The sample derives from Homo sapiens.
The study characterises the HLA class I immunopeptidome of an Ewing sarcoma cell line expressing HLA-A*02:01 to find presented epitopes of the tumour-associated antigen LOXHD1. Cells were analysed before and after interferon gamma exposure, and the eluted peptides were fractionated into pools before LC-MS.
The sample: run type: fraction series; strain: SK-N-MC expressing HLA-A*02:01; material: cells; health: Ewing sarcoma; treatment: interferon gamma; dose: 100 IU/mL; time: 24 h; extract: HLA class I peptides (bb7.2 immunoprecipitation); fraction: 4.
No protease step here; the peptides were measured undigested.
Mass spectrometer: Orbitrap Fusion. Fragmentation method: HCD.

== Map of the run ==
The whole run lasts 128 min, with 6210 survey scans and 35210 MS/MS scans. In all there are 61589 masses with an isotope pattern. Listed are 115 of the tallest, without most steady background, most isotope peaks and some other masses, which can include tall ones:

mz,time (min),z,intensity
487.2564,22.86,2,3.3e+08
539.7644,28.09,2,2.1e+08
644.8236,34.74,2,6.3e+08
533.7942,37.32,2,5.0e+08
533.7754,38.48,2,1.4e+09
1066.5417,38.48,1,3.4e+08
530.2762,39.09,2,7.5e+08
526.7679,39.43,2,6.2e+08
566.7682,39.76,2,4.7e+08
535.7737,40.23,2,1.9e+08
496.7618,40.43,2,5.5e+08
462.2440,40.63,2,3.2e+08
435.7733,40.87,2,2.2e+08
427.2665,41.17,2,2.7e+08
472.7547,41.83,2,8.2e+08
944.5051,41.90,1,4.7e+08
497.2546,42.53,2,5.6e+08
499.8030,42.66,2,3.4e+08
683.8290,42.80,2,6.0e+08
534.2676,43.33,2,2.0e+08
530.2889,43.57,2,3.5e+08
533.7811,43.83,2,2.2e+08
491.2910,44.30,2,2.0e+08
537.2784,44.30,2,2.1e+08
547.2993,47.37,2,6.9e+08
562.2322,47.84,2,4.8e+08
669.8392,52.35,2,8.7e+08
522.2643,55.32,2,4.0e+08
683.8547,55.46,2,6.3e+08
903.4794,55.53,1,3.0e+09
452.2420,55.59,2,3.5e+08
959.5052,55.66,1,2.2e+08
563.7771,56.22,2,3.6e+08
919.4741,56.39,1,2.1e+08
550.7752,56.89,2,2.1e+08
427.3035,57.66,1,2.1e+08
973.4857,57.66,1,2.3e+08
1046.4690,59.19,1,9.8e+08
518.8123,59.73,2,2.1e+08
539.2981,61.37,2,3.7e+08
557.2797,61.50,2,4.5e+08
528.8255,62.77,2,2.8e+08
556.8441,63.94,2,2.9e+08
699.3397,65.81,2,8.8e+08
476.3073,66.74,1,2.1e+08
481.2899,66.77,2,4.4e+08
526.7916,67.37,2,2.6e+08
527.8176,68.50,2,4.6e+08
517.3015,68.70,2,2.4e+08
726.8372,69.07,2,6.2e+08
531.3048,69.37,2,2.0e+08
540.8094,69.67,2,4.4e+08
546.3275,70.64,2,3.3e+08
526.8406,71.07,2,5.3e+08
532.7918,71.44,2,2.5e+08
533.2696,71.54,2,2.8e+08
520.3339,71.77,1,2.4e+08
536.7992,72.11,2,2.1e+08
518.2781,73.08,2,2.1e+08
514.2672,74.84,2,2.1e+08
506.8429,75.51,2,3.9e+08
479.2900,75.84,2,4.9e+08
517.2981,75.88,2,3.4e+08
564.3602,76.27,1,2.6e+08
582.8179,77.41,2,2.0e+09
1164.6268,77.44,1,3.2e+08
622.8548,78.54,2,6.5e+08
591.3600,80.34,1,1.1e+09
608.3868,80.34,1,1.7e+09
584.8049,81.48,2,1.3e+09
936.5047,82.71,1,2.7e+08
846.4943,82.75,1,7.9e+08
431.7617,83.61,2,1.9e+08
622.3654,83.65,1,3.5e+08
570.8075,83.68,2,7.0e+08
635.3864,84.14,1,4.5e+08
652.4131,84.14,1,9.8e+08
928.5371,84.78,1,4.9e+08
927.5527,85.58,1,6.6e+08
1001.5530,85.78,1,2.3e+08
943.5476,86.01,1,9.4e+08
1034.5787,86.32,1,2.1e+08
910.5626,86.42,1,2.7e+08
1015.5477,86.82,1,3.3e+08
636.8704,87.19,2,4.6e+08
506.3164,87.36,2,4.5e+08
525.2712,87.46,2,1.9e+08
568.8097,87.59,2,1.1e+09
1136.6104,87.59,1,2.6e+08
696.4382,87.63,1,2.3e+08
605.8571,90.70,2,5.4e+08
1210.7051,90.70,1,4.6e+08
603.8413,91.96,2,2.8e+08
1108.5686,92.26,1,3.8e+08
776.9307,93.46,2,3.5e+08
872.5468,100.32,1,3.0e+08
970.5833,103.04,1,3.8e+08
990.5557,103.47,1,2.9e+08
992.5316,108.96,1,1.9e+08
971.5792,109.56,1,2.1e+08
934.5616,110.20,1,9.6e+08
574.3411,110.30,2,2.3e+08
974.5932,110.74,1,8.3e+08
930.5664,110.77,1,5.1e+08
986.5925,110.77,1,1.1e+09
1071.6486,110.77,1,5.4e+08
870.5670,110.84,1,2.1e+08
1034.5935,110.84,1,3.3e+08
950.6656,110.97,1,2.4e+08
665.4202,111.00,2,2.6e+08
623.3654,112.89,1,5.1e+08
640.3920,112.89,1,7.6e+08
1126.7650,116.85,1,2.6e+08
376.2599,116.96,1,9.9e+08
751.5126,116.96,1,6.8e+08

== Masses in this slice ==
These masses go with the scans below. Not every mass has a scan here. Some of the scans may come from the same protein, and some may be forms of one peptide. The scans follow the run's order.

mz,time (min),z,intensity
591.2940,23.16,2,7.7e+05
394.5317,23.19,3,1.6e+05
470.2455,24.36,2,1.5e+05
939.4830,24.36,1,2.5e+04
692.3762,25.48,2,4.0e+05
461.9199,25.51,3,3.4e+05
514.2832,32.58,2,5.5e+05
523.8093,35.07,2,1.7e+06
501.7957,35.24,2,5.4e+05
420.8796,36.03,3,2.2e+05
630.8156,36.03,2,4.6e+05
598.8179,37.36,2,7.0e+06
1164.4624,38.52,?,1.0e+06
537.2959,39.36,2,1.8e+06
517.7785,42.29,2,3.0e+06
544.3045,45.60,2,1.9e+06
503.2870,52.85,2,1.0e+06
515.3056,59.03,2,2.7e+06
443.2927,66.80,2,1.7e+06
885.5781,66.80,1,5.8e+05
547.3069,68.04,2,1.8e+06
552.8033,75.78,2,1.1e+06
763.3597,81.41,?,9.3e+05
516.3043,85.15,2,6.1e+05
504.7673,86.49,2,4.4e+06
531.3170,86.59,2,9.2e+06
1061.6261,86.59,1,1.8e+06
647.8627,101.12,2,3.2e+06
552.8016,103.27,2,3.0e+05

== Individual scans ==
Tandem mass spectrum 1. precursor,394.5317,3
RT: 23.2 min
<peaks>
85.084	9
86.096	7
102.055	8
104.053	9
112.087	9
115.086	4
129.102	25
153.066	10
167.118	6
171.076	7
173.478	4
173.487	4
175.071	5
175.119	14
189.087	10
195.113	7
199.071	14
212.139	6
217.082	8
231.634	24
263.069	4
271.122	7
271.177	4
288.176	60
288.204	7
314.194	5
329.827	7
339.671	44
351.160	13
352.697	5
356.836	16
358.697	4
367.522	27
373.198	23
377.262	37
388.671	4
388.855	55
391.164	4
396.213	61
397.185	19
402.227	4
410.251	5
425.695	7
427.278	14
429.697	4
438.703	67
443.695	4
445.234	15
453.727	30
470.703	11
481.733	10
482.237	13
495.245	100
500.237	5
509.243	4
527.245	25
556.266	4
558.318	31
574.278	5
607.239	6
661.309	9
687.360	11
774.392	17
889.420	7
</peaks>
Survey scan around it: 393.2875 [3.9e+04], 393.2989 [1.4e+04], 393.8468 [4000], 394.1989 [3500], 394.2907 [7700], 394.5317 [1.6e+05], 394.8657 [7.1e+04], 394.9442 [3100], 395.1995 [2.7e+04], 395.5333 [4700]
Suggested sequence: KM(+15.99)DSEMRRL, near certain
From: Angiomotin-like protein 2 (AMOTL2, Q9Y2J4)
Ion assignments: 86.10 (immonium L/I), 102.06 (immonium E), 104.05 (immonium M), 112.09 (immonium R-17), 212.14 (b2-64), 271.18 (y2-17), 288.18 (y4^2), 288.20 (y2), 352.70 (y5^2), 373.20 (precursor-64^3), 388.86 (precursor-17^3), 391.16 (b3), 396.21 (y6^2), 427.28 (y3-17), 453.73 (y7^2), 495.25 (y8-64^2), 527.25 (y8^2), 558.32 (y4-17), 607.24 (b5), 687.36 (y5-17), 774.39 (y6-17), 889.42 (y7-17)

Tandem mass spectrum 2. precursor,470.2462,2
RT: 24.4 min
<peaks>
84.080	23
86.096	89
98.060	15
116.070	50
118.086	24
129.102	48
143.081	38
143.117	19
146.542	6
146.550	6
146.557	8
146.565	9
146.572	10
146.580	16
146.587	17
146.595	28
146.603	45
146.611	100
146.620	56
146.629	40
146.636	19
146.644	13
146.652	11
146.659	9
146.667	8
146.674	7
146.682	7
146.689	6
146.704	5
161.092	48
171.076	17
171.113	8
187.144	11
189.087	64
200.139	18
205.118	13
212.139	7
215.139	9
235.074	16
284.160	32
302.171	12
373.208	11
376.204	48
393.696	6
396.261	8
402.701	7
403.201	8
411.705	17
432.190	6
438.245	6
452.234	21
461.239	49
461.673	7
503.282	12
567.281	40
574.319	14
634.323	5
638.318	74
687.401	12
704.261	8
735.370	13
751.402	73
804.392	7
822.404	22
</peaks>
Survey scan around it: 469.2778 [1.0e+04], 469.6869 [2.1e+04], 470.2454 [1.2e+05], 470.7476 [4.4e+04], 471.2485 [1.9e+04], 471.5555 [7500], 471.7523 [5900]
Suggested sequence: STLAKM(+15.99)SSV, near certain
From: COMM domain-containing protein 4 (COMMD4, Q9H0A8)
Ion assignments: 84.08 (immonium K-17), 86.10 (immonium L/I), 118.09 (y1), 161.09 (a2), 171.08 (b2-18), 187.14 (int TL-28), 189.09 (b2), 200.14 (int AK), 205.12 (y2), 215.14 (int TL), 235.07 (int M(+15.99)S), 284.16 (b3-18), 302.17 (b3), 373.21 (b4), 376.20 (y7^2), 402.70 (b8-18^2), 411.71 (b8^2), 438.25 (precursor-64^2), 461.24 (precursor-18^2), 503.28 (y5-64), 567.28 (y5), 574.32 (y6-64), 638.32 (y6), 687.40 (y7-64), 735.37 (b7), 751.40 (y7), 804.39 (b8-18), 822.40 (b8)

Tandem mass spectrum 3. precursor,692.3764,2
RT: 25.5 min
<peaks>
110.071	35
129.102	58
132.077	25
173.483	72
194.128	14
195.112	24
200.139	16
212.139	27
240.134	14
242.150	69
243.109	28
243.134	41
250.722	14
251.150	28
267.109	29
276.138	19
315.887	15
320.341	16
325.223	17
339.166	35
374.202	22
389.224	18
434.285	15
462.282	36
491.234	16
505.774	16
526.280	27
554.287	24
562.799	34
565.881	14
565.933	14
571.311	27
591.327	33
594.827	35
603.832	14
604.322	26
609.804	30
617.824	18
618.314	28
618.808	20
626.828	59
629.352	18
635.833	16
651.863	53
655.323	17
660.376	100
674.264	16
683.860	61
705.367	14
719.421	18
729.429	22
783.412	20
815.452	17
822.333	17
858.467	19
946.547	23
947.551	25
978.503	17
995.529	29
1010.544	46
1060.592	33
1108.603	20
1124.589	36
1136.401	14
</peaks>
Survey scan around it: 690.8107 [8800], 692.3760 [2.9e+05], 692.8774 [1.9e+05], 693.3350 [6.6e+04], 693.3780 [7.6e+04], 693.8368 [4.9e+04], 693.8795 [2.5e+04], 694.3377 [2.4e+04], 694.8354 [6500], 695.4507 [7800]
Suggested sequence: KM(+15.99)IHEKNINQL, near certain
From: Tuftelin (TUFT1, Q9NNX1)
Ion assignments: 110.07 (immonium H), 212.14 (b2-64), 242.15 (y2-18), 243.13 (y2-17), 276.14 (b2), 325.22 (b3-64), 374.20 (y3), 389.22 (b3), 462.28 (b4-64), 505.77 (b8^2), 526.28 (b4), 554.29 (b9-17^2), 562.80 (b9^2), 591.33 (b5-64), 617.82 (b10-18^2), 618.31 (b10-17^2), 626.83 (b10^2), 655.32 (b5), 660.38 (precursor-64^2), 683.86 (precursor-17^2), 719.42 (b6-64), 729.43 (y6), 783.41 (b6), 858.47 (y7), 946.55 (b8-64), 947.55 (b8-64 iso1), 978.50 (y8-17), 995.53 (y8), 1010.54 (b8), 1060.59 (b9-64), 1108.60 (y9), 1124.59 (b9)

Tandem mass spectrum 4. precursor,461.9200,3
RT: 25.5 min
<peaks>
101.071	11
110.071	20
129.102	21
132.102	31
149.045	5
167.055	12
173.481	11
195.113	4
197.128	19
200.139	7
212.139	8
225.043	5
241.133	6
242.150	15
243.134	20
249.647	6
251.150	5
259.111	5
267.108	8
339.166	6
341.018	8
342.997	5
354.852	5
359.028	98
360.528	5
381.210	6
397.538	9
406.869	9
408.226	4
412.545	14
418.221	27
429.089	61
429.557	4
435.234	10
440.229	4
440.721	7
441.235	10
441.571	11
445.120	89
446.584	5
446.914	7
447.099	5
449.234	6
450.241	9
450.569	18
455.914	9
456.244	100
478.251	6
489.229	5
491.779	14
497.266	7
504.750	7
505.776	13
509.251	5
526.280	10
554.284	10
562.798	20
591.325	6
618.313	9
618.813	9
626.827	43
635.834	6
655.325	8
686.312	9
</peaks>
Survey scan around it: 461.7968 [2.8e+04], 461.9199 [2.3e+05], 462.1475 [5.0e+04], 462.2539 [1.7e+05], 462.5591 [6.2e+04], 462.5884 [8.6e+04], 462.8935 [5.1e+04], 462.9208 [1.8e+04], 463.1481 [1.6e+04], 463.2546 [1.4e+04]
Same neutral mass as scan 3, at another charge and at about the same time. The peaks in common include scan 3's b4, b5, b8^2, b9^2 and b10^2.
Suggested sequence: KM(+15.99)IHEKNINQL, near certain
From: Tuftelin (TUFT1, Q9NNX1)
Ion assignments: 101.07 (immonium Q), 110.07 (immonium H), 132.10 (y1), 195.11 (b3^2), 212.14 (b2-64), 242.15 (y2-18), 243.13 (y2-17), 259.11 (b2-17), 440.23 (b7-18^2), 440.72 (b7-17^2), 449.23 (b7^2), 455.91 (precursor-18^3), 456.24 (precursor-17^3), 497.27 (b8-17^2), 505.78 (b8^2), 509.25 (b4-17), 526.28 (b4), 554.28 (b9-17^2), 562.80 (b9^2), 591.33 (b5-64), 618.31 (b10-17^2), 618.81 (b10-17^2 iso1), 626.83 (b10^2), 655.33 (b5)

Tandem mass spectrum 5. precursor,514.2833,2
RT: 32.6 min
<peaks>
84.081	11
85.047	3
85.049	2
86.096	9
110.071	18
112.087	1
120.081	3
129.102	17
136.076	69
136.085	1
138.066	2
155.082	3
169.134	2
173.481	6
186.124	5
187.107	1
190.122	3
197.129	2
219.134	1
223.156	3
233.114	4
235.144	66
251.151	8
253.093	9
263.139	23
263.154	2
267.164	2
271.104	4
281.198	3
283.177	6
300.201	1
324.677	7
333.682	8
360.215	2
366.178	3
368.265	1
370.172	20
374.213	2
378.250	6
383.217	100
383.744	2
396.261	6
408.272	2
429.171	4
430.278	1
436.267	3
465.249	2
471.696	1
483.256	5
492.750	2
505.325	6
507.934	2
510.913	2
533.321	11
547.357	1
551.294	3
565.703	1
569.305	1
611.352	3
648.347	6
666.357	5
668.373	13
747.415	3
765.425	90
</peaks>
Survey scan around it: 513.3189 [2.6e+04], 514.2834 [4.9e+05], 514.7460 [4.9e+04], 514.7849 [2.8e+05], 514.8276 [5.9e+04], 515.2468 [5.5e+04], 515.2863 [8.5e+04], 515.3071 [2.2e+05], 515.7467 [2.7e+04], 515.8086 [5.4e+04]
Suggested sequence: YVPGKLHDV, near certain
From: Prefoldin subunit 5 (PFDN5, Q99471)
Ion assignments: 84.08 (immonium K-17), 86.10 (immonium L/I), 110.07 (immonium H), 136.08 (immonium Y), 155.08 (int PG), 169.13 (int VP-28), 186.12 (int GK), 197.13 (int VP), 223.16 (int LH-28), 233.11 (y2), 235.14 (a2), 251.15 (int LH), 253.09 (int HD), 263.14 (b2), 283.18 (int PGK), 366.18 (int LHD), 370.17 (y3), 374.21 (y7-18^2), 383.22 (y7^2), 396.26 (int PGKL), 436.27 (int GKLH), 465.25 (y4-18), 483.26 (y4), 533.32 (int PGKLH), 611.35 (y5), 648.35 (int PGKLHD), 668.37 (y6), 747.42 (y7-18), 765.43 (y7)

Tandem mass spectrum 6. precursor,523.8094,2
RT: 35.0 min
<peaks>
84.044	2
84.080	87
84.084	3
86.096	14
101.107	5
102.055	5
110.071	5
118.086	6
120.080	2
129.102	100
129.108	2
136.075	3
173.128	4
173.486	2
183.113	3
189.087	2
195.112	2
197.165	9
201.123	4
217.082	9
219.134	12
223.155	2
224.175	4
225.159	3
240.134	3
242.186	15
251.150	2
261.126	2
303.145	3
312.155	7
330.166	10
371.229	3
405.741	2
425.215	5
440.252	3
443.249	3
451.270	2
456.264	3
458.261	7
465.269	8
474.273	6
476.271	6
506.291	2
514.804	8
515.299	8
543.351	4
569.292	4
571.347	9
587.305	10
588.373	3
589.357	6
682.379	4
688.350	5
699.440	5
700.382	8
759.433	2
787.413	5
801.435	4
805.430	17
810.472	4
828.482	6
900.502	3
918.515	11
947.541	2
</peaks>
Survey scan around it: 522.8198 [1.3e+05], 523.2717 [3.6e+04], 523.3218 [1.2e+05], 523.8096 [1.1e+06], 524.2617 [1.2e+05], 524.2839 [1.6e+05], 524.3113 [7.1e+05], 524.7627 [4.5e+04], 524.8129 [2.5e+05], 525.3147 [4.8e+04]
Suggested sequence: KLSELKETV, near certain
From: Golgin subfamily A member 2 (GOLGA2, Q08379)
Ion assignments: 84.04 (immonium E-18), 84.08 (immonium K-17), 86.10 (immonium L/I), 101.11 (a1), 102.06 (immonium E), 118.09 (y1), 201.12 (y2-18), 219.13 (y2), 224.18 (b2-18), 225.16 (b2-17), 242.19 (b2), 330.17 (y3-18), 371.23 (int ELK), 405.74 (b7-18^2), 440.25 (b4-18), 443.25 (int LSEL), 456.26 (b8-18^2), 458.26 (b4), 465.27 (b8^2), 476.27 (y4), 514.80 (precursor-18^2), 515.30 (precursor-17^2), 543.35 (a5), 571.35 (b5), 589.36 (y5), 699.44 (b6), 700.38 (y6-18), 787.41 (y7-18), 805.43 (y7), 810.47 (b7-18), 828.48 (b7), 900.50 (y8-18), 918.52 (y8)

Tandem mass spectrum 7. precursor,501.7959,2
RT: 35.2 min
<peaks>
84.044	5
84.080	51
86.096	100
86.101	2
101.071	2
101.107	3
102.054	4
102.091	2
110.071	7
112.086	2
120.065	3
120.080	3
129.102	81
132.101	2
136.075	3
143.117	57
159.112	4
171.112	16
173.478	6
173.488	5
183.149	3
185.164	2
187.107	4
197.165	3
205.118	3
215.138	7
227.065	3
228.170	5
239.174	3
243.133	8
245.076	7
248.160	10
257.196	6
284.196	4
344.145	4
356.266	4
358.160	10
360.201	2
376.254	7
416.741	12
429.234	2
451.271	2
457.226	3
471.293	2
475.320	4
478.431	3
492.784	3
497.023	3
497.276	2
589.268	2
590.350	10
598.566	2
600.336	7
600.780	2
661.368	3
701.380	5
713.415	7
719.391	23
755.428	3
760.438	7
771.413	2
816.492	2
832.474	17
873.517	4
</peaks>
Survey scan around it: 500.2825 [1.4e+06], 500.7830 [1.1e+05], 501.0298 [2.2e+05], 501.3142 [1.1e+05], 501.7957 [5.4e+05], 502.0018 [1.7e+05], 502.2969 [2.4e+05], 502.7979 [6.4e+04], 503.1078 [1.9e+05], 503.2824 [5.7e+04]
Suggested sequence: GIIEDVKKT, near certain
From: Transmembrane protein 131-like (TMEM131L, A2VDJ0)
Ion assignments: 84.04 (immonium E-18), 84.08 (immonium K-17), 86.10 (immonium L/I), 101.11 (immonium K), 102.05 (y1-18), 120.07 (y1), 143.12 (a2), 171.11 (b2), 215.14 (int IE-28), 227.07 (int ED-18), 228.17 (int VK), 243.13 (int IE), 245.08 (int ED), 248.16 (y2), 257.20 (int KK), 284.20 (b3), 344.15 (int EDV), 356.27 (int VKK), 358.16 (int IED), 360.20 (y6^2), 376.25 (y3), 416.74 (y7^2), 457.23 (int IEDV), 471.29 (int DVKK), 475.32 (y4), 492.78 (precursor-18^2), 590.35 (y5), 701.38 (y6-18), 719.39 (y6), 755.43 (b7), 832.47 (y7)

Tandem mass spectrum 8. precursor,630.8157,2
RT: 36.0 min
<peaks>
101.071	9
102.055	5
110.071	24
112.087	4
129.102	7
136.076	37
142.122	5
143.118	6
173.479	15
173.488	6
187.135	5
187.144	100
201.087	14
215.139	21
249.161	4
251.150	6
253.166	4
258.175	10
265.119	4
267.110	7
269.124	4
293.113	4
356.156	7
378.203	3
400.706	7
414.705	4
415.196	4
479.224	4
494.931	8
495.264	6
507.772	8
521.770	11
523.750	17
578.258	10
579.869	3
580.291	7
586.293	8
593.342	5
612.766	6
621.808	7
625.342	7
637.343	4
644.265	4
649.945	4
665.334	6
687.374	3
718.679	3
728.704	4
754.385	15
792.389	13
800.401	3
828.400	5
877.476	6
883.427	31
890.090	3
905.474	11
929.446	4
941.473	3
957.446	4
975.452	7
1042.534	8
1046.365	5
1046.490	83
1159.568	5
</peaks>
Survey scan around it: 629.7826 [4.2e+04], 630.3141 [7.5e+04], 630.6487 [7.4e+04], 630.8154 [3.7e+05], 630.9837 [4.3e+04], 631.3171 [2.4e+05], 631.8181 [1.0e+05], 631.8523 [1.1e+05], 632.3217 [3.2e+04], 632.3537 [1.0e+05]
Suggested sequence: TLYEERLHEA, near certain
From: Myosin-15 (MYH15, Q9Y2K3)
Ion assignments: 102.06 (immonium E), 110.07 (immonium H), 112.09 (immonium R-17), 136.08 (immonium Y), 187.14 (a2), 201.09 (y2-18), 215.14 (b2), 251.15 (int LH), 265.12 (int YE-28), 267.11 (int HE), 293.11 (int YE), 356.16 (y3), 378.20 (b3), 415.20 (int EER), 521.77 (b8^2), 523.75 (y8^2), 578.26 (int YEER), 580.29 (y9^2), 586.29 (b9^2), 621.81 (precursor-18^2), 625.34 (y5), 754.39 (y6), 792.39 (b6), 877.48 (a7), 883.43 (y7), 905.47 (b7), 1042.53 (b8), 1046.49 (y8), 1159.57 (y9)

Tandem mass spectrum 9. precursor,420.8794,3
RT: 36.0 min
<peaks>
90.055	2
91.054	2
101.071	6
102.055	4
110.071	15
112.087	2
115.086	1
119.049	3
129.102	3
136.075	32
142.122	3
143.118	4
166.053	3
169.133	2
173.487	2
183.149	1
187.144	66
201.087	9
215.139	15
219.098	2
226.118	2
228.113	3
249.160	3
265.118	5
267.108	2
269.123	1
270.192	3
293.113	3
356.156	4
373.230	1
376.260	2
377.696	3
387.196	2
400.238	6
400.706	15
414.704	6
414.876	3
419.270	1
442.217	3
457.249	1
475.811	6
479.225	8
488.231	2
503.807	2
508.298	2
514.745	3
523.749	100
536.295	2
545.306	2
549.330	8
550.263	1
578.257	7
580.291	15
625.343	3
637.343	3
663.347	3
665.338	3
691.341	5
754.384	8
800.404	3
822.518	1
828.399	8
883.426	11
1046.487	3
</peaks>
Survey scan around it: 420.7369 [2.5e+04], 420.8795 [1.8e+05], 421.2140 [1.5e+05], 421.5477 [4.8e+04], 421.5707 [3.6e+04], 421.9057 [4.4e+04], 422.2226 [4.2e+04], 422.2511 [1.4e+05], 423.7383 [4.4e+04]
The same neutral mass as scan 8, at another charge and at about the same time. Shared peaks include scan 8's b2, y3, y5, y6, y7, y8, y8^2 and y9^2.
Suggested sequence: TLYEERLHEA, near certain
From: Myosin-15 (MYH15, Q9Y2K3)
Ion assignments: 90.06 (y1), 102.06 (immonium E), 110.07 (immonium H), 112.09 (immonium R-17), 136.08 (immonium Y), 187.14 (a2), 201.09 (y2-18), 215.14 (b2), 219.10 (y2), 226.12 (y4-18^2), 265.12 (int YE-28), 267.11 (int HE), 270.19 (int RL), 293.11 (int YE), 356.16 (y3), 377.70 (y6^2), 387.20 (y9^3), 414.88 (precursor-18^3), 442.22 (y7^2), 514.75 (y8-18^2), 523.75 (y8^2), 536.30 (int ERLH), 578.26 (int YEER), 580.29 (y9^2), 625.34 (y5), 754.38 (y6), 883.43 (y7), 1046.49 (y8)

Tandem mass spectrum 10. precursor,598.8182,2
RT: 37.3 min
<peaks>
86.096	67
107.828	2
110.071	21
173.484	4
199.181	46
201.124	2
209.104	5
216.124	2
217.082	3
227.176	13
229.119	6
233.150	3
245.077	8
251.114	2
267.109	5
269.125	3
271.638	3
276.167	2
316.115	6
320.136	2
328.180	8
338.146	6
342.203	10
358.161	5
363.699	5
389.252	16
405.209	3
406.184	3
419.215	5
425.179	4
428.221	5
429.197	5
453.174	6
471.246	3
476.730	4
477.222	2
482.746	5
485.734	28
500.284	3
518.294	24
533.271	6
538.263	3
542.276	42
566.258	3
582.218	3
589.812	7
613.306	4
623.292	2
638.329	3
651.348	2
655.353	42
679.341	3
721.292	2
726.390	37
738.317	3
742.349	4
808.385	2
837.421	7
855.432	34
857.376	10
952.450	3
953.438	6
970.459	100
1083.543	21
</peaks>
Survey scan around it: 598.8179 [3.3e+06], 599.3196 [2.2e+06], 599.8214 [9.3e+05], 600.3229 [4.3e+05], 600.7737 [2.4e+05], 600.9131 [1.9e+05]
Suggested sequence: ILDEAHERTL, toss-up; ILDEAHERTI, toss-up
These differ only by I and L, which have the same mass.
From: ATP-dependent RNA helicase DHX15 (DHX15, O43143) (or a close relative)
Ion assignments for the first candidate: 86.10 (immonium L/I), 110.07 (immonium H), 199.18 (a2), 201.12 (int LD-28), 209.10 (int AH), 217.08 (int DE-28), 227.18 (b2), 229.12 (int LD), 233.15 (y2), 245.08 (int DE), 267.11 (int HE), 316.12 (int DEA), 320.14 (int EAH-18), 328.18 (y5^2), 338.15 (int EAH), 342.20 (b3), 358.16 (int LDE), 363.70 (y6^2), 389.25 (y3), 419.22 (y7-18^2), 428.22 (y7^2), 429.20 (int LDEA), 453.17 (int DEAH), 471.25 (b4), 476.73 (y8-18^2), 477.22 (y8-17^2), 482.75 (b8^2), 485.73 (y8^2), 500.28 (y4-18), 518.29 (y4), 533.27 (b9^2), 589.81 (precursor-18^2), 638.33 (y5-17), 651.35 (a6), 655.35 (y5), 679.34 (b6), 726.39 (y6), 808.39 (b7), 837.42 (y7-18), 855.43 (y7), 952.45 (y8-18), 953.44 (y8-17), 970.46 (y8), 1083.54 (y9)

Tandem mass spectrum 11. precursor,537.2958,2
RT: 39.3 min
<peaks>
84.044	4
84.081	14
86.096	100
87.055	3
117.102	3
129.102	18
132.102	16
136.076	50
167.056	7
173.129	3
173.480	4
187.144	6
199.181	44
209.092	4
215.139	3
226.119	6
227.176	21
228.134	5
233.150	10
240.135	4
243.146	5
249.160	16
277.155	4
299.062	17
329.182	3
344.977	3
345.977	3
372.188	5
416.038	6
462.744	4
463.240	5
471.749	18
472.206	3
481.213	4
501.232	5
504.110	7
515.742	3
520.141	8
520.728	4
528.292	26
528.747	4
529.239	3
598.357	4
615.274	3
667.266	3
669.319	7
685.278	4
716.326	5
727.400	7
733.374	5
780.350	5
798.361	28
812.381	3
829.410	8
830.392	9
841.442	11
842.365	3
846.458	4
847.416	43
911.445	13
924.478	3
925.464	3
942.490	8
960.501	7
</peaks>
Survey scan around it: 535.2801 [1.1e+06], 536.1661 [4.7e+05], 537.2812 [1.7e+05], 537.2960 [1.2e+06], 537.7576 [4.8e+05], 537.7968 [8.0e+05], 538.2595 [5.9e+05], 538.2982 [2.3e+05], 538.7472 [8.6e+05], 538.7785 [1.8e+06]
Suggested sequence: LLNKEENTL, near certain
From: Transmembrane protein 131-like (TMEM131L, A2VDJ0)
Ion assignments: 84.04 (immonium E-18), 84.08 (immonium K-17), 86.10 (immonium L/I), 87.06 (immonium N), 132.10 (y1), 199.18 (a2), 215.14 (y2-18), 227.18 (b2), 228.13 (int LN), 233.15 (y2), 243.15 (int NK), 329.18 (y3-18), 372.19 (int NKE), 462.74 (b8-18^2), 463.24 (b8-17^2), 471.75 (b8^2), 501.23 (int NKEE), 528.29 (precursor-18^2), 598.36 (b5), 727.40 (b6), 733.37 (y6), 829.41 (y7-18), 830.39 (y7-17), 841.44 (b7), 847.42 (y7), 924.48 (b8-18), 925.46 (b8-17), 942.49 (b8), 960.50 (y8)

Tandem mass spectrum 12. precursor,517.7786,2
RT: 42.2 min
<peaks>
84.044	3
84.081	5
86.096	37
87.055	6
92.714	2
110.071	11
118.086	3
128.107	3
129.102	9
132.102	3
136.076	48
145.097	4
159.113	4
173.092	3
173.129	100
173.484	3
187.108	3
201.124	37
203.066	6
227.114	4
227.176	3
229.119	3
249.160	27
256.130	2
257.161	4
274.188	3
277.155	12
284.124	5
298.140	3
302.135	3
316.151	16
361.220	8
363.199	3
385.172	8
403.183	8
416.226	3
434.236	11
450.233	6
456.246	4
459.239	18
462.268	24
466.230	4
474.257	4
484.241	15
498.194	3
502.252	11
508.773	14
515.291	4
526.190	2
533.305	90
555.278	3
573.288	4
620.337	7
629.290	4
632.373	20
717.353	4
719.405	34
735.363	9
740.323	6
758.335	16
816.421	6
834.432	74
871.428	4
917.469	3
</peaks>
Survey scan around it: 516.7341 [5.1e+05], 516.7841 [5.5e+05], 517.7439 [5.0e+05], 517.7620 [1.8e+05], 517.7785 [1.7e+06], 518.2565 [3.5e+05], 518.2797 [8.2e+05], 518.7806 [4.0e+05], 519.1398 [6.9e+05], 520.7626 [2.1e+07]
Suggested sequence: SLDSVATSRV, near certain
From: Angiomotin-like protein 2 (AMOTL2, Q9Y2J4)
Ion assignments: 86.10 (immonium L/I), 118.09 (y1), 145.10 (int AT-28), 159.11 (int SV-28), 173.09 (int AT), 173.13 (a2), 187.11 (int SV), 201.12 (b2), 203.07 (int DS), 229.12 (int LD), 257.16 (y2-17), 274.19 (y2), 284.12 (int DSV-18), 298.14 (b3-18), 302.14 (int DSV), 316.15 (b3), 361.22 (y3), 385.17 (b4-18), 403.18 (b4), 416.23 (int ATSR), 450.23 (b9-18^2), 459.24 (b9^2), 462.27 (y4), 474.26 (y9^2), 484.24 (b5-18), 502.25 (b5), 508.77 (precursor-18^2), 515.29 (y5-18), 533.31 (y5), 555.28 (b6-18), 573.29 (b6), 632.37 (y6), 719.41 (y7), 816.42 (y8-18), 834.43 (y8), 917.47 (b9)

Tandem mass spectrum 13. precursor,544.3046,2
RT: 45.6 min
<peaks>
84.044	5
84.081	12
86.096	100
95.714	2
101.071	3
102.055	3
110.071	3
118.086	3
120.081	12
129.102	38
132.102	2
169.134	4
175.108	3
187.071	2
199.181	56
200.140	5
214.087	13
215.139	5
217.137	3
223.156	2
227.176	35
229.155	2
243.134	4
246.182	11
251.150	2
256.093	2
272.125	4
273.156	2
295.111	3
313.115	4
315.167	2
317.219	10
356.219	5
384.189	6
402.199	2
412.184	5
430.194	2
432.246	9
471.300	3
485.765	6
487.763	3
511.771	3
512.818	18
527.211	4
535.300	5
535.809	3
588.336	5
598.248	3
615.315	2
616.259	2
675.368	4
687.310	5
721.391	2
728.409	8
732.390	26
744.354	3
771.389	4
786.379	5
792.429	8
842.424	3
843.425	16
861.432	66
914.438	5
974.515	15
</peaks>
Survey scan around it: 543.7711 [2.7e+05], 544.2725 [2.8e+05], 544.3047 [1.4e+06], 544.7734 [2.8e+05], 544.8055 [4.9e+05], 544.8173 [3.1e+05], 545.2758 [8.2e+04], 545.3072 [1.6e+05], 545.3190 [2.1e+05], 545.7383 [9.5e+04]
Suggested sequence: ILEGSGVDAKV, near certain
From: TRPM8 channel-associated factor 1 (TCAF1, Q9Y4C2)
Ion assignments: 84.04 (immonium E-18), 84.08 (immonium K-17), 86.10 (immonium L/I), 102.06 (immonium E), 118.09 (y1), 187.07 (int EG), 199.18 (a2), 200.14 (int AK), 215.14 (int LE-28), 227.18 (b2), 229.16 (y2-17), 243.13 (int LE), 246.18 (y2), 272.13 (int GVD), 315.17 (int DAK), 317.22 (y3), 356.22 (b3), 432.25 (y4), 485.77 (b10^2), 487.76 (y10^2), 535.30 (precursor-18^2), 588.34 (y6), 675.37 (y7), 732.39 (y8), 771.39 (b8), 842.42 (b9), 843.43 (y9-18), 861.43 (y9), 974.52 (y10)

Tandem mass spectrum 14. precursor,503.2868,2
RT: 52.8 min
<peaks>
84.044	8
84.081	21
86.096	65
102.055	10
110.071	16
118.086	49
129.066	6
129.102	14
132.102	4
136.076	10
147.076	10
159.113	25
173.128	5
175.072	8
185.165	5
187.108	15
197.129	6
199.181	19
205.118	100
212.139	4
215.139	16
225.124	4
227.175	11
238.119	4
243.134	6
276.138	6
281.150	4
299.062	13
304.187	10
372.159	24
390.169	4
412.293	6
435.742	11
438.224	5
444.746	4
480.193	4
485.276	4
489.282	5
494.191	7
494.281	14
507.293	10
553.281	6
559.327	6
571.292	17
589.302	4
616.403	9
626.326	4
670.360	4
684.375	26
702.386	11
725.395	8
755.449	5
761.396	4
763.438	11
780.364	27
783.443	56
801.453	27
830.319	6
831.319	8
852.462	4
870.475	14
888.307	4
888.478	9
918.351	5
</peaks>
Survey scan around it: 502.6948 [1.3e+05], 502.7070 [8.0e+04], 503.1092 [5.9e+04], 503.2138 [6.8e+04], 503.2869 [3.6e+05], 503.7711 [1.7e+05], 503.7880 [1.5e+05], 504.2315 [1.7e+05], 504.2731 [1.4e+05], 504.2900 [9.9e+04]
Suggested sequence: ELM(+15.99)KALVSV, near certain
From: Golgi-specific brefeldin A-resistance guanine nucleotide exchange factor 1 (GBF1, Q92538)
Ion assignments: 84.04 (immonium E-18), 84.08 (immonium K-17), 86.10 (immonium L/I), 102.06 (a1), 118.09 (y1), 187.11 (y2-18), 205.12 (y2), 215.14 (a2), 225.12 (b2-18), 243.13 (b2), 276.14 (int M(+15.99)K), 304.19 (y3), 372.16 (b3-18), 390.17 (b3), 412.29 (int KALV), 435.74 (b8-18^2), 444.75 (b8^2), 494.28 (precursor-18^2), 571.29 (b5-18), 589.30 (b5), 616.40 (y6), 684.38 (b6-18), 702.39 (b6), 763.44 (y7), 783.44 (b7-18), 801.45 (b7), 870.48 (b8-18), 888.48 (b8)

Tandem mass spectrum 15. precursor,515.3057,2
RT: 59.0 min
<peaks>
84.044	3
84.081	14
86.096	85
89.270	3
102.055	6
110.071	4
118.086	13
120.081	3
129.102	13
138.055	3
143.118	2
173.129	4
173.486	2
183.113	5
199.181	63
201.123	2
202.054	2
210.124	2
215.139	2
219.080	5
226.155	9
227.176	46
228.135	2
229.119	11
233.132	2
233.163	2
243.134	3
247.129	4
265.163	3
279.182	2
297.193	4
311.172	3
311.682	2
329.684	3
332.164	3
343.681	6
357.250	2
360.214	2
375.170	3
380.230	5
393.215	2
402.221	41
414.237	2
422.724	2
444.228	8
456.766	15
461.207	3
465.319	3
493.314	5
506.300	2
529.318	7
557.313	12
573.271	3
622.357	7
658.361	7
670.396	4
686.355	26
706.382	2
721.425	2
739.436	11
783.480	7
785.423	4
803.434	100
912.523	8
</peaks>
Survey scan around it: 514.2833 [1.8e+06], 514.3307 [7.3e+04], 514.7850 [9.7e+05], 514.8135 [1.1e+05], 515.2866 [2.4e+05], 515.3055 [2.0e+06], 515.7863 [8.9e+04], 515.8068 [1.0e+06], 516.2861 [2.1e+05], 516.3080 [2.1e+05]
Suggested sequence: LLPKAM(+15.99)IEV, near certain
From: Golgi-specific brefeldin A-resistance guanine nucleotide exchange factor 1 (GBF1, Q92538)
Ion assignments: 84.04 (immonium E-18), 84.08 (immonium K-17), 86.10 (immonium L/I), 102.06 (immonium E), 118.09 (y1), 199.18 (a2), 215.14 (int IE-28), 219.08 (int AM(+15.99)), 226.16 (int PK), 227.18 (b2), 229.12 (y2-18), 243.13 (int IE), 247.13 (y2), 297.19 (int PKA), 332.16 (int AM(+15.99)I), 360.21 (y3), 393.22 (y7-18^2), 402.22 (y7^2), 444.23 (int PKAM(+15.99)), 456.77 (b8^2), 461.21 (int AM(+15.99)IE), 506.30 (precursor-18^2), 557.31 (int PKAM(+15.99)I), 670.40 (b6), 686.36 (int PKAM(+15.99)IE), 706.38 (y6), 739.44 (y7-64), 783.48 (b7), 785.42 (y7-18), 803.43 (y7), 912.52 (b8)

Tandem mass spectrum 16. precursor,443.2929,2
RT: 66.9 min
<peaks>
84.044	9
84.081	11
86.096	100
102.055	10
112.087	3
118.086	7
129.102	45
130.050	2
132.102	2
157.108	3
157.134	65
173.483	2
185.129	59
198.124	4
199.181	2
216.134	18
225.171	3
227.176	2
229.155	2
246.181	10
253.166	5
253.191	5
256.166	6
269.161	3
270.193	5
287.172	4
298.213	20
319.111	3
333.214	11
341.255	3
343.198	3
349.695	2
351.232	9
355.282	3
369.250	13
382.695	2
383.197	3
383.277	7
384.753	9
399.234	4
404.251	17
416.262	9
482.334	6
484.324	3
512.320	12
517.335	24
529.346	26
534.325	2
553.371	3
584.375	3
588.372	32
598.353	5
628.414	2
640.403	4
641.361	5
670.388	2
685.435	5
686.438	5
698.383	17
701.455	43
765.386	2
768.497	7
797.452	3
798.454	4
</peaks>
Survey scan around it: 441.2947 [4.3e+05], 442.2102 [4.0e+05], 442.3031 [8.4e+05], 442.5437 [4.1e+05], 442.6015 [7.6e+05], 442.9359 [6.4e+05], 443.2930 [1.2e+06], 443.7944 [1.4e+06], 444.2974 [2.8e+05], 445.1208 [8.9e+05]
Suggested sequence: ALLALASKV, near certain
From: Large ribosomal subunit protein uL24m (MRPL24, Q96A35)
Ion assignments: 84.08 (immonium K-17), 86.10 (immonium L/I), 118.09 (y1), 157.13 (a2), 185.13 (b2), 198.12 (int SK-18), 199.18 (int LL-28), 216.13 (int SK), 227.18 (int LL), 229.16 (y2-17), 246.18 (y2), 256.17 (int ALA), 269.16 (int ASK-18), 287.17 (int ASK), 298.21 (b3), 333.21 (y3), 341.26 (a4), 343.20 (int ALAS), 351.23 (y7^2), 369.25 (b4), 384.75 (b8^2), 404.25 (y4), 482.33 (b5), 517.34 (y5), 553.37 (b6), 588.37 (y6), 640.40 (b7), 701.46 (y7), 768.50 (b8)
Probable co-eluting peptide: RLLEEGVLRQI, charge 3, m/z 442.60; its peaks: 132.10 (y1), 270.19 (b2), 383.28 (b3), 416.26 (y3), 512.32 (b4), 529.35 (y4), 628.41 (y5), 641.36 (b5), 685.44 (y6), 698.38 (b6), 797.45 (b7)

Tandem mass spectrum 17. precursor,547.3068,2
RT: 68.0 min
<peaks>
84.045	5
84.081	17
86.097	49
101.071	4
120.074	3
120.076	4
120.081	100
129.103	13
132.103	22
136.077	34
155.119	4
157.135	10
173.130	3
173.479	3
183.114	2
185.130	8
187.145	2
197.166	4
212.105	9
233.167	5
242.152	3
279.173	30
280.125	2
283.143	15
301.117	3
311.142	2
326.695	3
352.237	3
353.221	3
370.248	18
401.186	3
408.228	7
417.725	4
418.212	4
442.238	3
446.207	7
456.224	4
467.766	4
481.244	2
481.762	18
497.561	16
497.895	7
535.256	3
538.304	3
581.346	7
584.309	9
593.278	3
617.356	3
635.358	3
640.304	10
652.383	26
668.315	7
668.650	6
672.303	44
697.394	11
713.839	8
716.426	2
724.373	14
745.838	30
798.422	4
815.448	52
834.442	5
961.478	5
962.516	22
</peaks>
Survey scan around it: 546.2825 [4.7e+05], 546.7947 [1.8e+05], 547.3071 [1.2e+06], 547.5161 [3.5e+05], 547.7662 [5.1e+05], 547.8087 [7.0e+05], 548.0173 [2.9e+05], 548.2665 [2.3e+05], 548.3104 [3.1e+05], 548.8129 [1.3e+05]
Suggested sequence: KQLPNAYFL, near certain
From: Transmembrane protein 131-like (TMEM131L, A2VDJ0)
Ion assignments: 84.05 (immonium Q-17), 84.08 (immonium K-17), 86.10 (immonium L/I), 101.07 (immonium Q), 120.08 (immonium F), 132.10 (y1), 136.08 (immonium Y), 212.11 (int PN), 242.15 (int QL), 279.17 (y2), 283.14 (int PNA), 311.14 (int YF), 326.70 (b6^2), 352.24 (b3-18), 353.22 (b3-17), 370.25 (b3), 408.23 (b7^2), 442.24 (y3), 446.21 (int PNAY), 481.76 (b8^2), 538.30 (precursor-18^2), 581.35 (b5), 593.28 (int PNAYF), 635.36 (b6-17), 652.38 (b6), 724.37 (y6), 798.42 (b7-17), 815.45 (b7), 962.52 (b8)

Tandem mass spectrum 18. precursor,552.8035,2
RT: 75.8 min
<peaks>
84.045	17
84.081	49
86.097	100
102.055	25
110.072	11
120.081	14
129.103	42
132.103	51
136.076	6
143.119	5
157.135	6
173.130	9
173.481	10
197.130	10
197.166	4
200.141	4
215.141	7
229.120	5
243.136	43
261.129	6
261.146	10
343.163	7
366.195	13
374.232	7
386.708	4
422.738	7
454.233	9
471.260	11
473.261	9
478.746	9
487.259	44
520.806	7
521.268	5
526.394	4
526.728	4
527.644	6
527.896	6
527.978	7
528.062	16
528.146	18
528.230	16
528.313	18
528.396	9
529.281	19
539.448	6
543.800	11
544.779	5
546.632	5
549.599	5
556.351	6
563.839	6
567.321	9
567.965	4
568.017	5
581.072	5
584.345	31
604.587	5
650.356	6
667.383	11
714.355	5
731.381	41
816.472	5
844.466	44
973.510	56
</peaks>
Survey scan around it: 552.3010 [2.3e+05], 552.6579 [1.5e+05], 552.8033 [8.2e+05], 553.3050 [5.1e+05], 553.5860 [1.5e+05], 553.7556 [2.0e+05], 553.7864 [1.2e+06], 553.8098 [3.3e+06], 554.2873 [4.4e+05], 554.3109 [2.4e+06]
Suggested sequence: KLDNLM(+15.99)LEL, near certain
From: Gamma-enolase (ENO2, P09104)
Ion assignments: 84.05 (immonium E-18), 84.08 (immonium K-17), 86.10 (immonium L/I), 102.06 (immonium E), 132.10 (y1), 229.12 (int LD), 243.14 (y2-18), 261.13 (int LM(+15.99)), 261.15 (y2), 343.16 (int LDN), 366.20 (b6^2), 374.23 (y3), 422.74 (b7^2), 454.23 (b4-17), 471.26 (b4), 478.75 (b8-17^2), 487.26 (b8^2), 520.81 (precursor-64^2), 521.27 (y4), 543.80 (precursor-18^2), 556.35 (a5), 567.32 (b5-17), 584.35 (b5), 667.38 (b6-64), 714.36 (b6-17), 731.38 (b6), 816.47 (a7), 844.47 (b7), 973.51 (b8)

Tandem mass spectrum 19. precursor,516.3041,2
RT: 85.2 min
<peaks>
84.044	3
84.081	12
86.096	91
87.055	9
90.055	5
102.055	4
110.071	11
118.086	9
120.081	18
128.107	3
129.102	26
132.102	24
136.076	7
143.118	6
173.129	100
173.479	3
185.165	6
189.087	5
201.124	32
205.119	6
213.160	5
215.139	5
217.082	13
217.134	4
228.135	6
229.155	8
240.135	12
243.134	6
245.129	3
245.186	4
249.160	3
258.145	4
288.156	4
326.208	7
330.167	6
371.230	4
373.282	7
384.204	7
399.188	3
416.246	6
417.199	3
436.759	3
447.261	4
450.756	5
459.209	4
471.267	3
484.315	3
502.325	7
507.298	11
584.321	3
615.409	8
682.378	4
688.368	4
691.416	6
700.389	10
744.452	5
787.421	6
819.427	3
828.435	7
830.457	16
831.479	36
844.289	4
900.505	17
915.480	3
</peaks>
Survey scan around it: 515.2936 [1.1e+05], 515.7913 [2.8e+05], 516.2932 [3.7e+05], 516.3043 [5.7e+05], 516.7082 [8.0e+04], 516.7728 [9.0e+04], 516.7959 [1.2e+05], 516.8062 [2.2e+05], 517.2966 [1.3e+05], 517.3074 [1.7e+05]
Suggested sequence: SLSEIEKLL, very likely; SLSELKELL, long shot
The fragments do not clearly separate these candidates.
From: ADP-ribosylation factor-like protein 4A (ARL4A, P40617)
Ion assignments for the first candidate: 84.04 (immonium E-18), 84.08 (immonium K-17), 86.10 (immonium L/I), 102.06 (immonium E), 132.10 (y1), 173.13 (a2), 189.09 (int SE-28), 201.12 (b2), 215.14 (int EI-28), 217.08 (int SE), 240.14 (int EK-18), 243.13 (int EI), 245.19 (y2), 258.15 (int EK), 288.16 (b3), 330.17 (int LSE), 371.23 (int IEK), 373.28 (y3), 399.19 (b4-18), 416.25 (y7^2), 417.20 (b4), 450.76 (b8^2), 459.21 (int SEIE), 484.32 (y4-18), 502.33 (y4), 507.30 (precursor-18^2), 615.41 (y5), 744.45 (y6), 787.42 (b7), 831.48 (y7), 900.51 (b8)

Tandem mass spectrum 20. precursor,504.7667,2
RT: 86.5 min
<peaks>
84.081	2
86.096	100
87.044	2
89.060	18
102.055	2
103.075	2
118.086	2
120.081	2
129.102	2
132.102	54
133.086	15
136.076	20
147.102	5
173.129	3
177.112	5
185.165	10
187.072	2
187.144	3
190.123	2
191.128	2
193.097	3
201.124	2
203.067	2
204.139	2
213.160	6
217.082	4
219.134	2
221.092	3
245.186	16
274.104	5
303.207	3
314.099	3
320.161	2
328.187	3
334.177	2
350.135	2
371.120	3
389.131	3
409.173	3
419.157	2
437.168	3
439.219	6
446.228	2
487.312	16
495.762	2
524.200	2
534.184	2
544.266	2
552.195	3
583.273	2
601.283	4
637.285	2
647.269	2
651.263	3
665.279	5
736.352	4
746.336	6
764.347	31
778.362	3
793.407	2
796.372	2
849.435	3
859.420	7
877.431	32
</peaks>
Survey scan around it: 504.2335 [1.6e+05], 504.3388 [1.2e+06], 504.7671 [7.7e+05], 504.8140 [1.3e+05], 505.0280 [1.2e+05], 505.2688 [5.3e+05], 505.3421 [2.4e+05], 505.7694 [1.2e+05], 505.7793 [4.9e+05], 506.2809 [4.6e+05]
Suggested sequence: VLDSEGYLL, near certain
From: Ubiquitin carboxyl-terminal hydrolase 22 (USP22, Q9UPT9) (or a close relative)
Ion assignments: 86.10 (immonium L/I), 102.06 (immonium E), 132.10 (y1), 136.08 (immonium Y), 185.17 (a2), 187.07 (int EG), 193.10 (int GY-28), 203.07 (int DS), 213.16 (b2), 217.08 (int SE), 221.09 (int GY), 245.19 (y2), 274.10 (int SEG), 328.19 (b3), 334.18 (int GYL), 350.14 (int EGY), 389.13 (int DSEG), 437.17 (int SEGY), 495.76 (precursor-18^2), 544.27 (b5), 583.27 (b6-18), 601.28 (b6), 736.35 (a7), 746.34 (b7-18), 764.35 (b7), 778.36 (y7-18), 796.37 (y7), 849.44 (a8), 859.42 (b8-18), 877.43 (b8)

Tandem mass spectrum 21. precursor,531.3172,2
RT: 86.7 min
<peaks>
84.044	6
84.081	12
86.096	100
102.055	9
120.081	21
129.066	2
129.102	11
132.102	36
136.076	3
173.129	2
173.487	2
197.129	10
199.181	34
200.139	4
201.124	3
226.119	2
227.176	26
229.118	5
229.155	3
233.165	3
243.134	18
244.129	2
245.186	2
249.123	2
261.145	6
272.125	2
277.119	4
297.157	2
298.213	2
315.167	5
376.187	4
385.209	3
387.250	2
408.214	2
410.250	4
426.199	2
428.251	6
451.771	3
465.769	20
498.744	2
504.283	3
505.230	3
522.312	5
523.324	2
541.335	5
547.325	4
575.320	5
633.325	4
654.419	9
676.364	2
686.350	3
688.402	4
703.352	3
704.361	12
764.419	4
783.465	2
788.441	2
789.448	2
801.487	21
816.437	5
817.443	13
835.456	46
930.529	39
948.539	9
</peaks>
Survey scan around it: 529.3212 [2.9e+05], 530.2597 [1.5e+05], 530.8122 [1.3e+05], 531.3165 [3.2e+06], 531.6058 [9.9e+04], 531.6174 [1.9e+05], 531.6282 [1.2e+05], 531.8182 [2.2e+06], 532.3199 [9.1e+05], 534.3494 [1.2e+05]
Suggested sequence: ILAKDLFEI, near certain
From: Fanconi anemia group J protein (BRIP1, Q9BX63)
Ion assignments: 84.04 (immonium E-18), 84.08 (immonium K-17), 86.10 (immonium L/I), 102.06 (immonium E), 120.08 (immonium F), 132.10 (y1), 199.18 (a2), 200.14 (int AK), 201.12 (int DL-28), 227.18 (b2), 229.12 (int DL), 243.13 (y2-18), 244.13 (int KD), 249.12 (int FE-28), 261.15 (y2), 277.12 (int FE), 298.21 (b3), 315.17 (int AKD), 376.19 (int DLF), 408.21 (y3), 428.25 (int LAKD), 465.77 (b8^2), 504.28 (int KDLF), 505.23 (int DLFE), 522.31 (precursor-18^2), 523.32 (b5-18), 541.34 (b5), 654.42 (b6), 764.42 (y6), 801.49 (b7), 817.44 (y7-18), 835.46 (y7), 930.53 (b8), 948.54 (y8)

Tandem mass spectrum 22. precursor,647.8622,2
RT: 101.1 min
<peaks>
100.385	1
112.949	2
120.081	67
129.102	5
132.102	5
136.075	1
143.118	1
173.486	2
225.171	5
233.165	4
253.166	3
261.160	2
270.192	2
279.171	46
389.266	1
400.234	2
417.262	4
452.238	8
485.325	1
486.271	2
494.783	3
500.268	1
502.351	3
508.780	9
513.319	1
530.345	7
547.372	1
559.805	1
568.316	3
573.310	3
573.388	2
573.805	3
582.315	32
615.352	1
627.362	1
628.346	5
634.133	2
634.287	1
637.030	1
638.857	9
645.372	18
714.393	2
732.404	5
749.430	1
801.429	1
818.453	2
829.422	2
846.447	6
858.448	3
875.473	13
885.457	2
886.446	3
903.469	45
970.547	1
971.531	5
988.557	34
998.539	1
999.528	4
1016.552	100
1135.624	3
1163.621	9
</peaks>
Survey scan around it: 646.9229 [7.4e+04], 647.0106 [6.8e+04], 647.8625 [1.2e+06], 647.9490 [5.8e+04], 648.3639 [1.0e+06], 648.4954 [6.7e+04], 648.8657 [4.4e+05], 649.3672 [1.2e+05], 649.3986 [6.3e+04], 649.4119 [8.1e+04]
Suggested sequence: RLFLDSNGLFL, near certain
From: Ceroid-lipofuscinosis neuronal protein 6 (CLN6, Q9NWW5)
Ion assignments: 120.08 (immonium F), 132.10 (y1), 253.17 (b2-17), 261.16 (y2-18), 270.19 (b2), 279.17 (y2), 389.27 (a3), 400.23 (b3-17), 417.26 (b3), 452.24 (b8^2), 500.27 (b9-17^2), 502.35 (a4), 508.78 (b9^2), 513.32 (b4-17), 530.35 (b4), 573.31 (b10-18^2), 573.81 (b10-17^2), 582.32 (b10^2), 627.36 (b5-18), 628.35 (b5-17), 638.86 (precursor-18^2), 645.37 (b5), 714.39 (b6-18), 732.40 (b6), 818.45 (a7), 829.42 (b7-17), 846.45 (b7), 875.47 (a8), 885.46 (b8-18), 886.45 (b8-17), 903.47 (b8), 988.56 (a9), 998.54 (b9-18), 999.53 (b9-17), 1016.55 (b9), 1135.62 (a10), 1163.62 (b10)

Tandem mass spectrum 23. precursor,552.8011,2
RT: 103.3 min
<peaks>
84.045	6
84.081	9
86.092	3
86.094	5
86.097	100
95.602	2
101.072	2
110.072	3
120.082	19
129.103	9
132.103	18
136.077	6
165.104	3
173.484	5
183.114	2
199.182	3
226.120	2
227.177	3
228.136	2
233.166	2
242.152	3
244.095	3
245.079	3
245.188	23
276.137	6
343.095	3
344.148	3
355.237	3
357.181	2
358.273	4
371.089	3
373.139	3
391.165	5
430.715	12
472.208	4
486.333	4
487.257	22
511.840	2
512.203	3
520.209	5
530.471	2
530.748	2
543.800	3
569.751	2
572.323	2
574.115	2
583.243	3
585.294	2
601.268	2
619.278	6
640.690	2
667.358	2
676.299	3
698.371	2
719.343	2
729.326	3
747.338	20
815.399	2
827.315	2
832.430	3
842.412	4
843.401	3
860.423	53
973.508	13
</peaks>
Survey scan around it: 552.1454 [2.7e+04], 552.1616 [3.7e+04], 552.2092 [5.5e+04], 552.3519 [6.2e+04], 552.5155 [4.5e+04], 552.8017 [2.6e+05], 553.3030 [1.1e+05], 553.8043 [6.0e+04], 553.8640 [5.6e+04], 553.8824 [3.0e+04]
Suggested sequence: FQDEVGALLL, near certain
From: Fanconi anemia group J protein (BRIP1, Q9BX63)
Ion assignments: 84.05 (immonium E-18), 86.10 (immonium L/I), 101.07 (immonium Q), 120.08 (immonium F), 132.10 (y1), 227.18 (y2-18), 228.14 (int VGA), 242.15 (int GAL), 244.10 (int QD), 245.08 (int DE), 245.19 (y2), 276.14 (b2), 344.15 (int DEV), 355.24 (int GALL), 357.18 (int EVGA), 358.27 (y3), 373.14 (int QDE), 391.17 (b3), 472.21 (int QDEV), 486.33 (y5), 520.21 (b4), 543.80 (precursor-18^2), 601.27 (b5-18), 619.28 (b5), 676.30 (b6), 719.34 (a7), 729.33 (b7-18), 747.34 (b7), 832.43 (a8), 842.41 (b8-18), 843.40 (b8-17), 860.42 (b8), 973.51 (b9)

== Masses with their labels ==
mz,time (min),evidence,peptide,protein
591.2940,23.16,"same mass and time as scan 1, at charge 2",KM(+15.99)DSEMRRL,AMOTL2
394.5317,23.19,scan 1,KM(+15.99)DSEMRRL,AMOTL2
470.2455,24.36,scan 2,STLAKM(+15.99)SSV,COMMD4
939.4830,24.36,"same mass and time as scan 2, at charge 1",STLAKM(+15.99)SSV,COMMD4
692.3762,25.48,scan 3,KM(+15.99)IHEKNINQL,TUFT1
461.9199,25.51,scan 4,KM(+15.99)IHEKNINQL,TUFT1
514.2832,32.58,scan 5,YVPGKLHDV,PFDN5
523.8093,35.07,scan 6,KLSELKETV,GOLGA2
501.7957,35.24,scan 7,GIIEDVKKT,TMEM131L
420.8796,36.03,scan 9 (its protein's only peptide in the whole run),TLYEERLHEA,MYH15 (rests on one peptide)
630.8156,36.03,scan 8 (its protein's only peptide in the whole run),TLYEERLHEA,MYH15 (rests on one peptide)
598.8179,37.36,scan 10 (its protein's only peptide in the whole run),ILDEAHERTL (I or L uncertain),DHX15 (or a close relative) (rests on one peptide)
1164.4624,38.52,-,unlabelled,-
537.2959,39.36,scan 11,LLNKEENTL,TMEM131L
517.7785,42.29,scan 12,SLDSVATSRV,AMOTL2
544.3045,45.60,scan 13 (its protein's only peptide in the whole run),ILEGSGVDAKV,TCAF1 (rests on one peptide)
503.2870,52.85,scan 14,ELM(+15.99)KALVSV,GBF1
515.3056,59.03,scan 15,LLPKAM(+15.99)IEV,GBF1
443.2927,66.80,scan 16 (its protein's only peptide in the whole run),ALLALASKV,MRPL24 (rests on one peptide)
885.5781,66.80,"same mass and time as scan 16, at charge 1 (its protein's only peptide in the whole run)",ALLALASKV,MRPL24 (rests on one peptide)
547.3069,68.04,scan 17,KQLPNAYFL,TMEM131L
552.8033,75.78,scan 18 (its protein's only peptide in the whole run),KLDNLM(+15.99)LEL,ENO2 (rests on one peptide)
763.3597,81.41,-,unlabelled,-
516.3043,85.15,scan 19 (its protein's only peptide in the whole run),SLSEIEKLL,ARL4A (rests on one peptide)
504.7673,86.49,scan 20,VLDSEGYLL,USP22 (or a close relative)
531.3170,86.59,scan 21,ILAKDLFEI,BRIP1
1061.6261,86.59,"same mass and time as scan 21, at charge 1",ILAKDLFEI,BRIP1
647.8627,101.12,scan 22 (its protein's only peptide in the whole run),RLFLDSNGLFL,CLN6 (rests on one peptide)
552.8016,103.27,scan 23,FQDEVGALLL,BRIP1

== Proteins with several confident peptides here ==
- Scans 1 and 12: 2 peptides of Angiomotin-like protein 2 (AMOTL2, Q9Y2J4). These scans cover residues 379-387 and 759-768 of its 779 residues.
- Scans 7, 11 and 17: 3 peptides of Transmembrane protein 131-like (TMEM131L, A2VDJ0). These scans cover residues 199-207, 360-368 and 1052-1060 of its 1609 residues.
- Scans 14 and 15: 2 peptides of Golgi-specific brefeldin A-resistance guanine nucleotide exchange factor 1 (GBF1, Q92538). These scans cover residues 1043-1051 and 1134-1142 of its 1860 residues.
- Scans 21 and 23: 2 peptides of Fanconi anemia group J protein (BRIP1, Q9BX63). These scans cover residues 672-681 and 1165-1173 of its 1249 residues.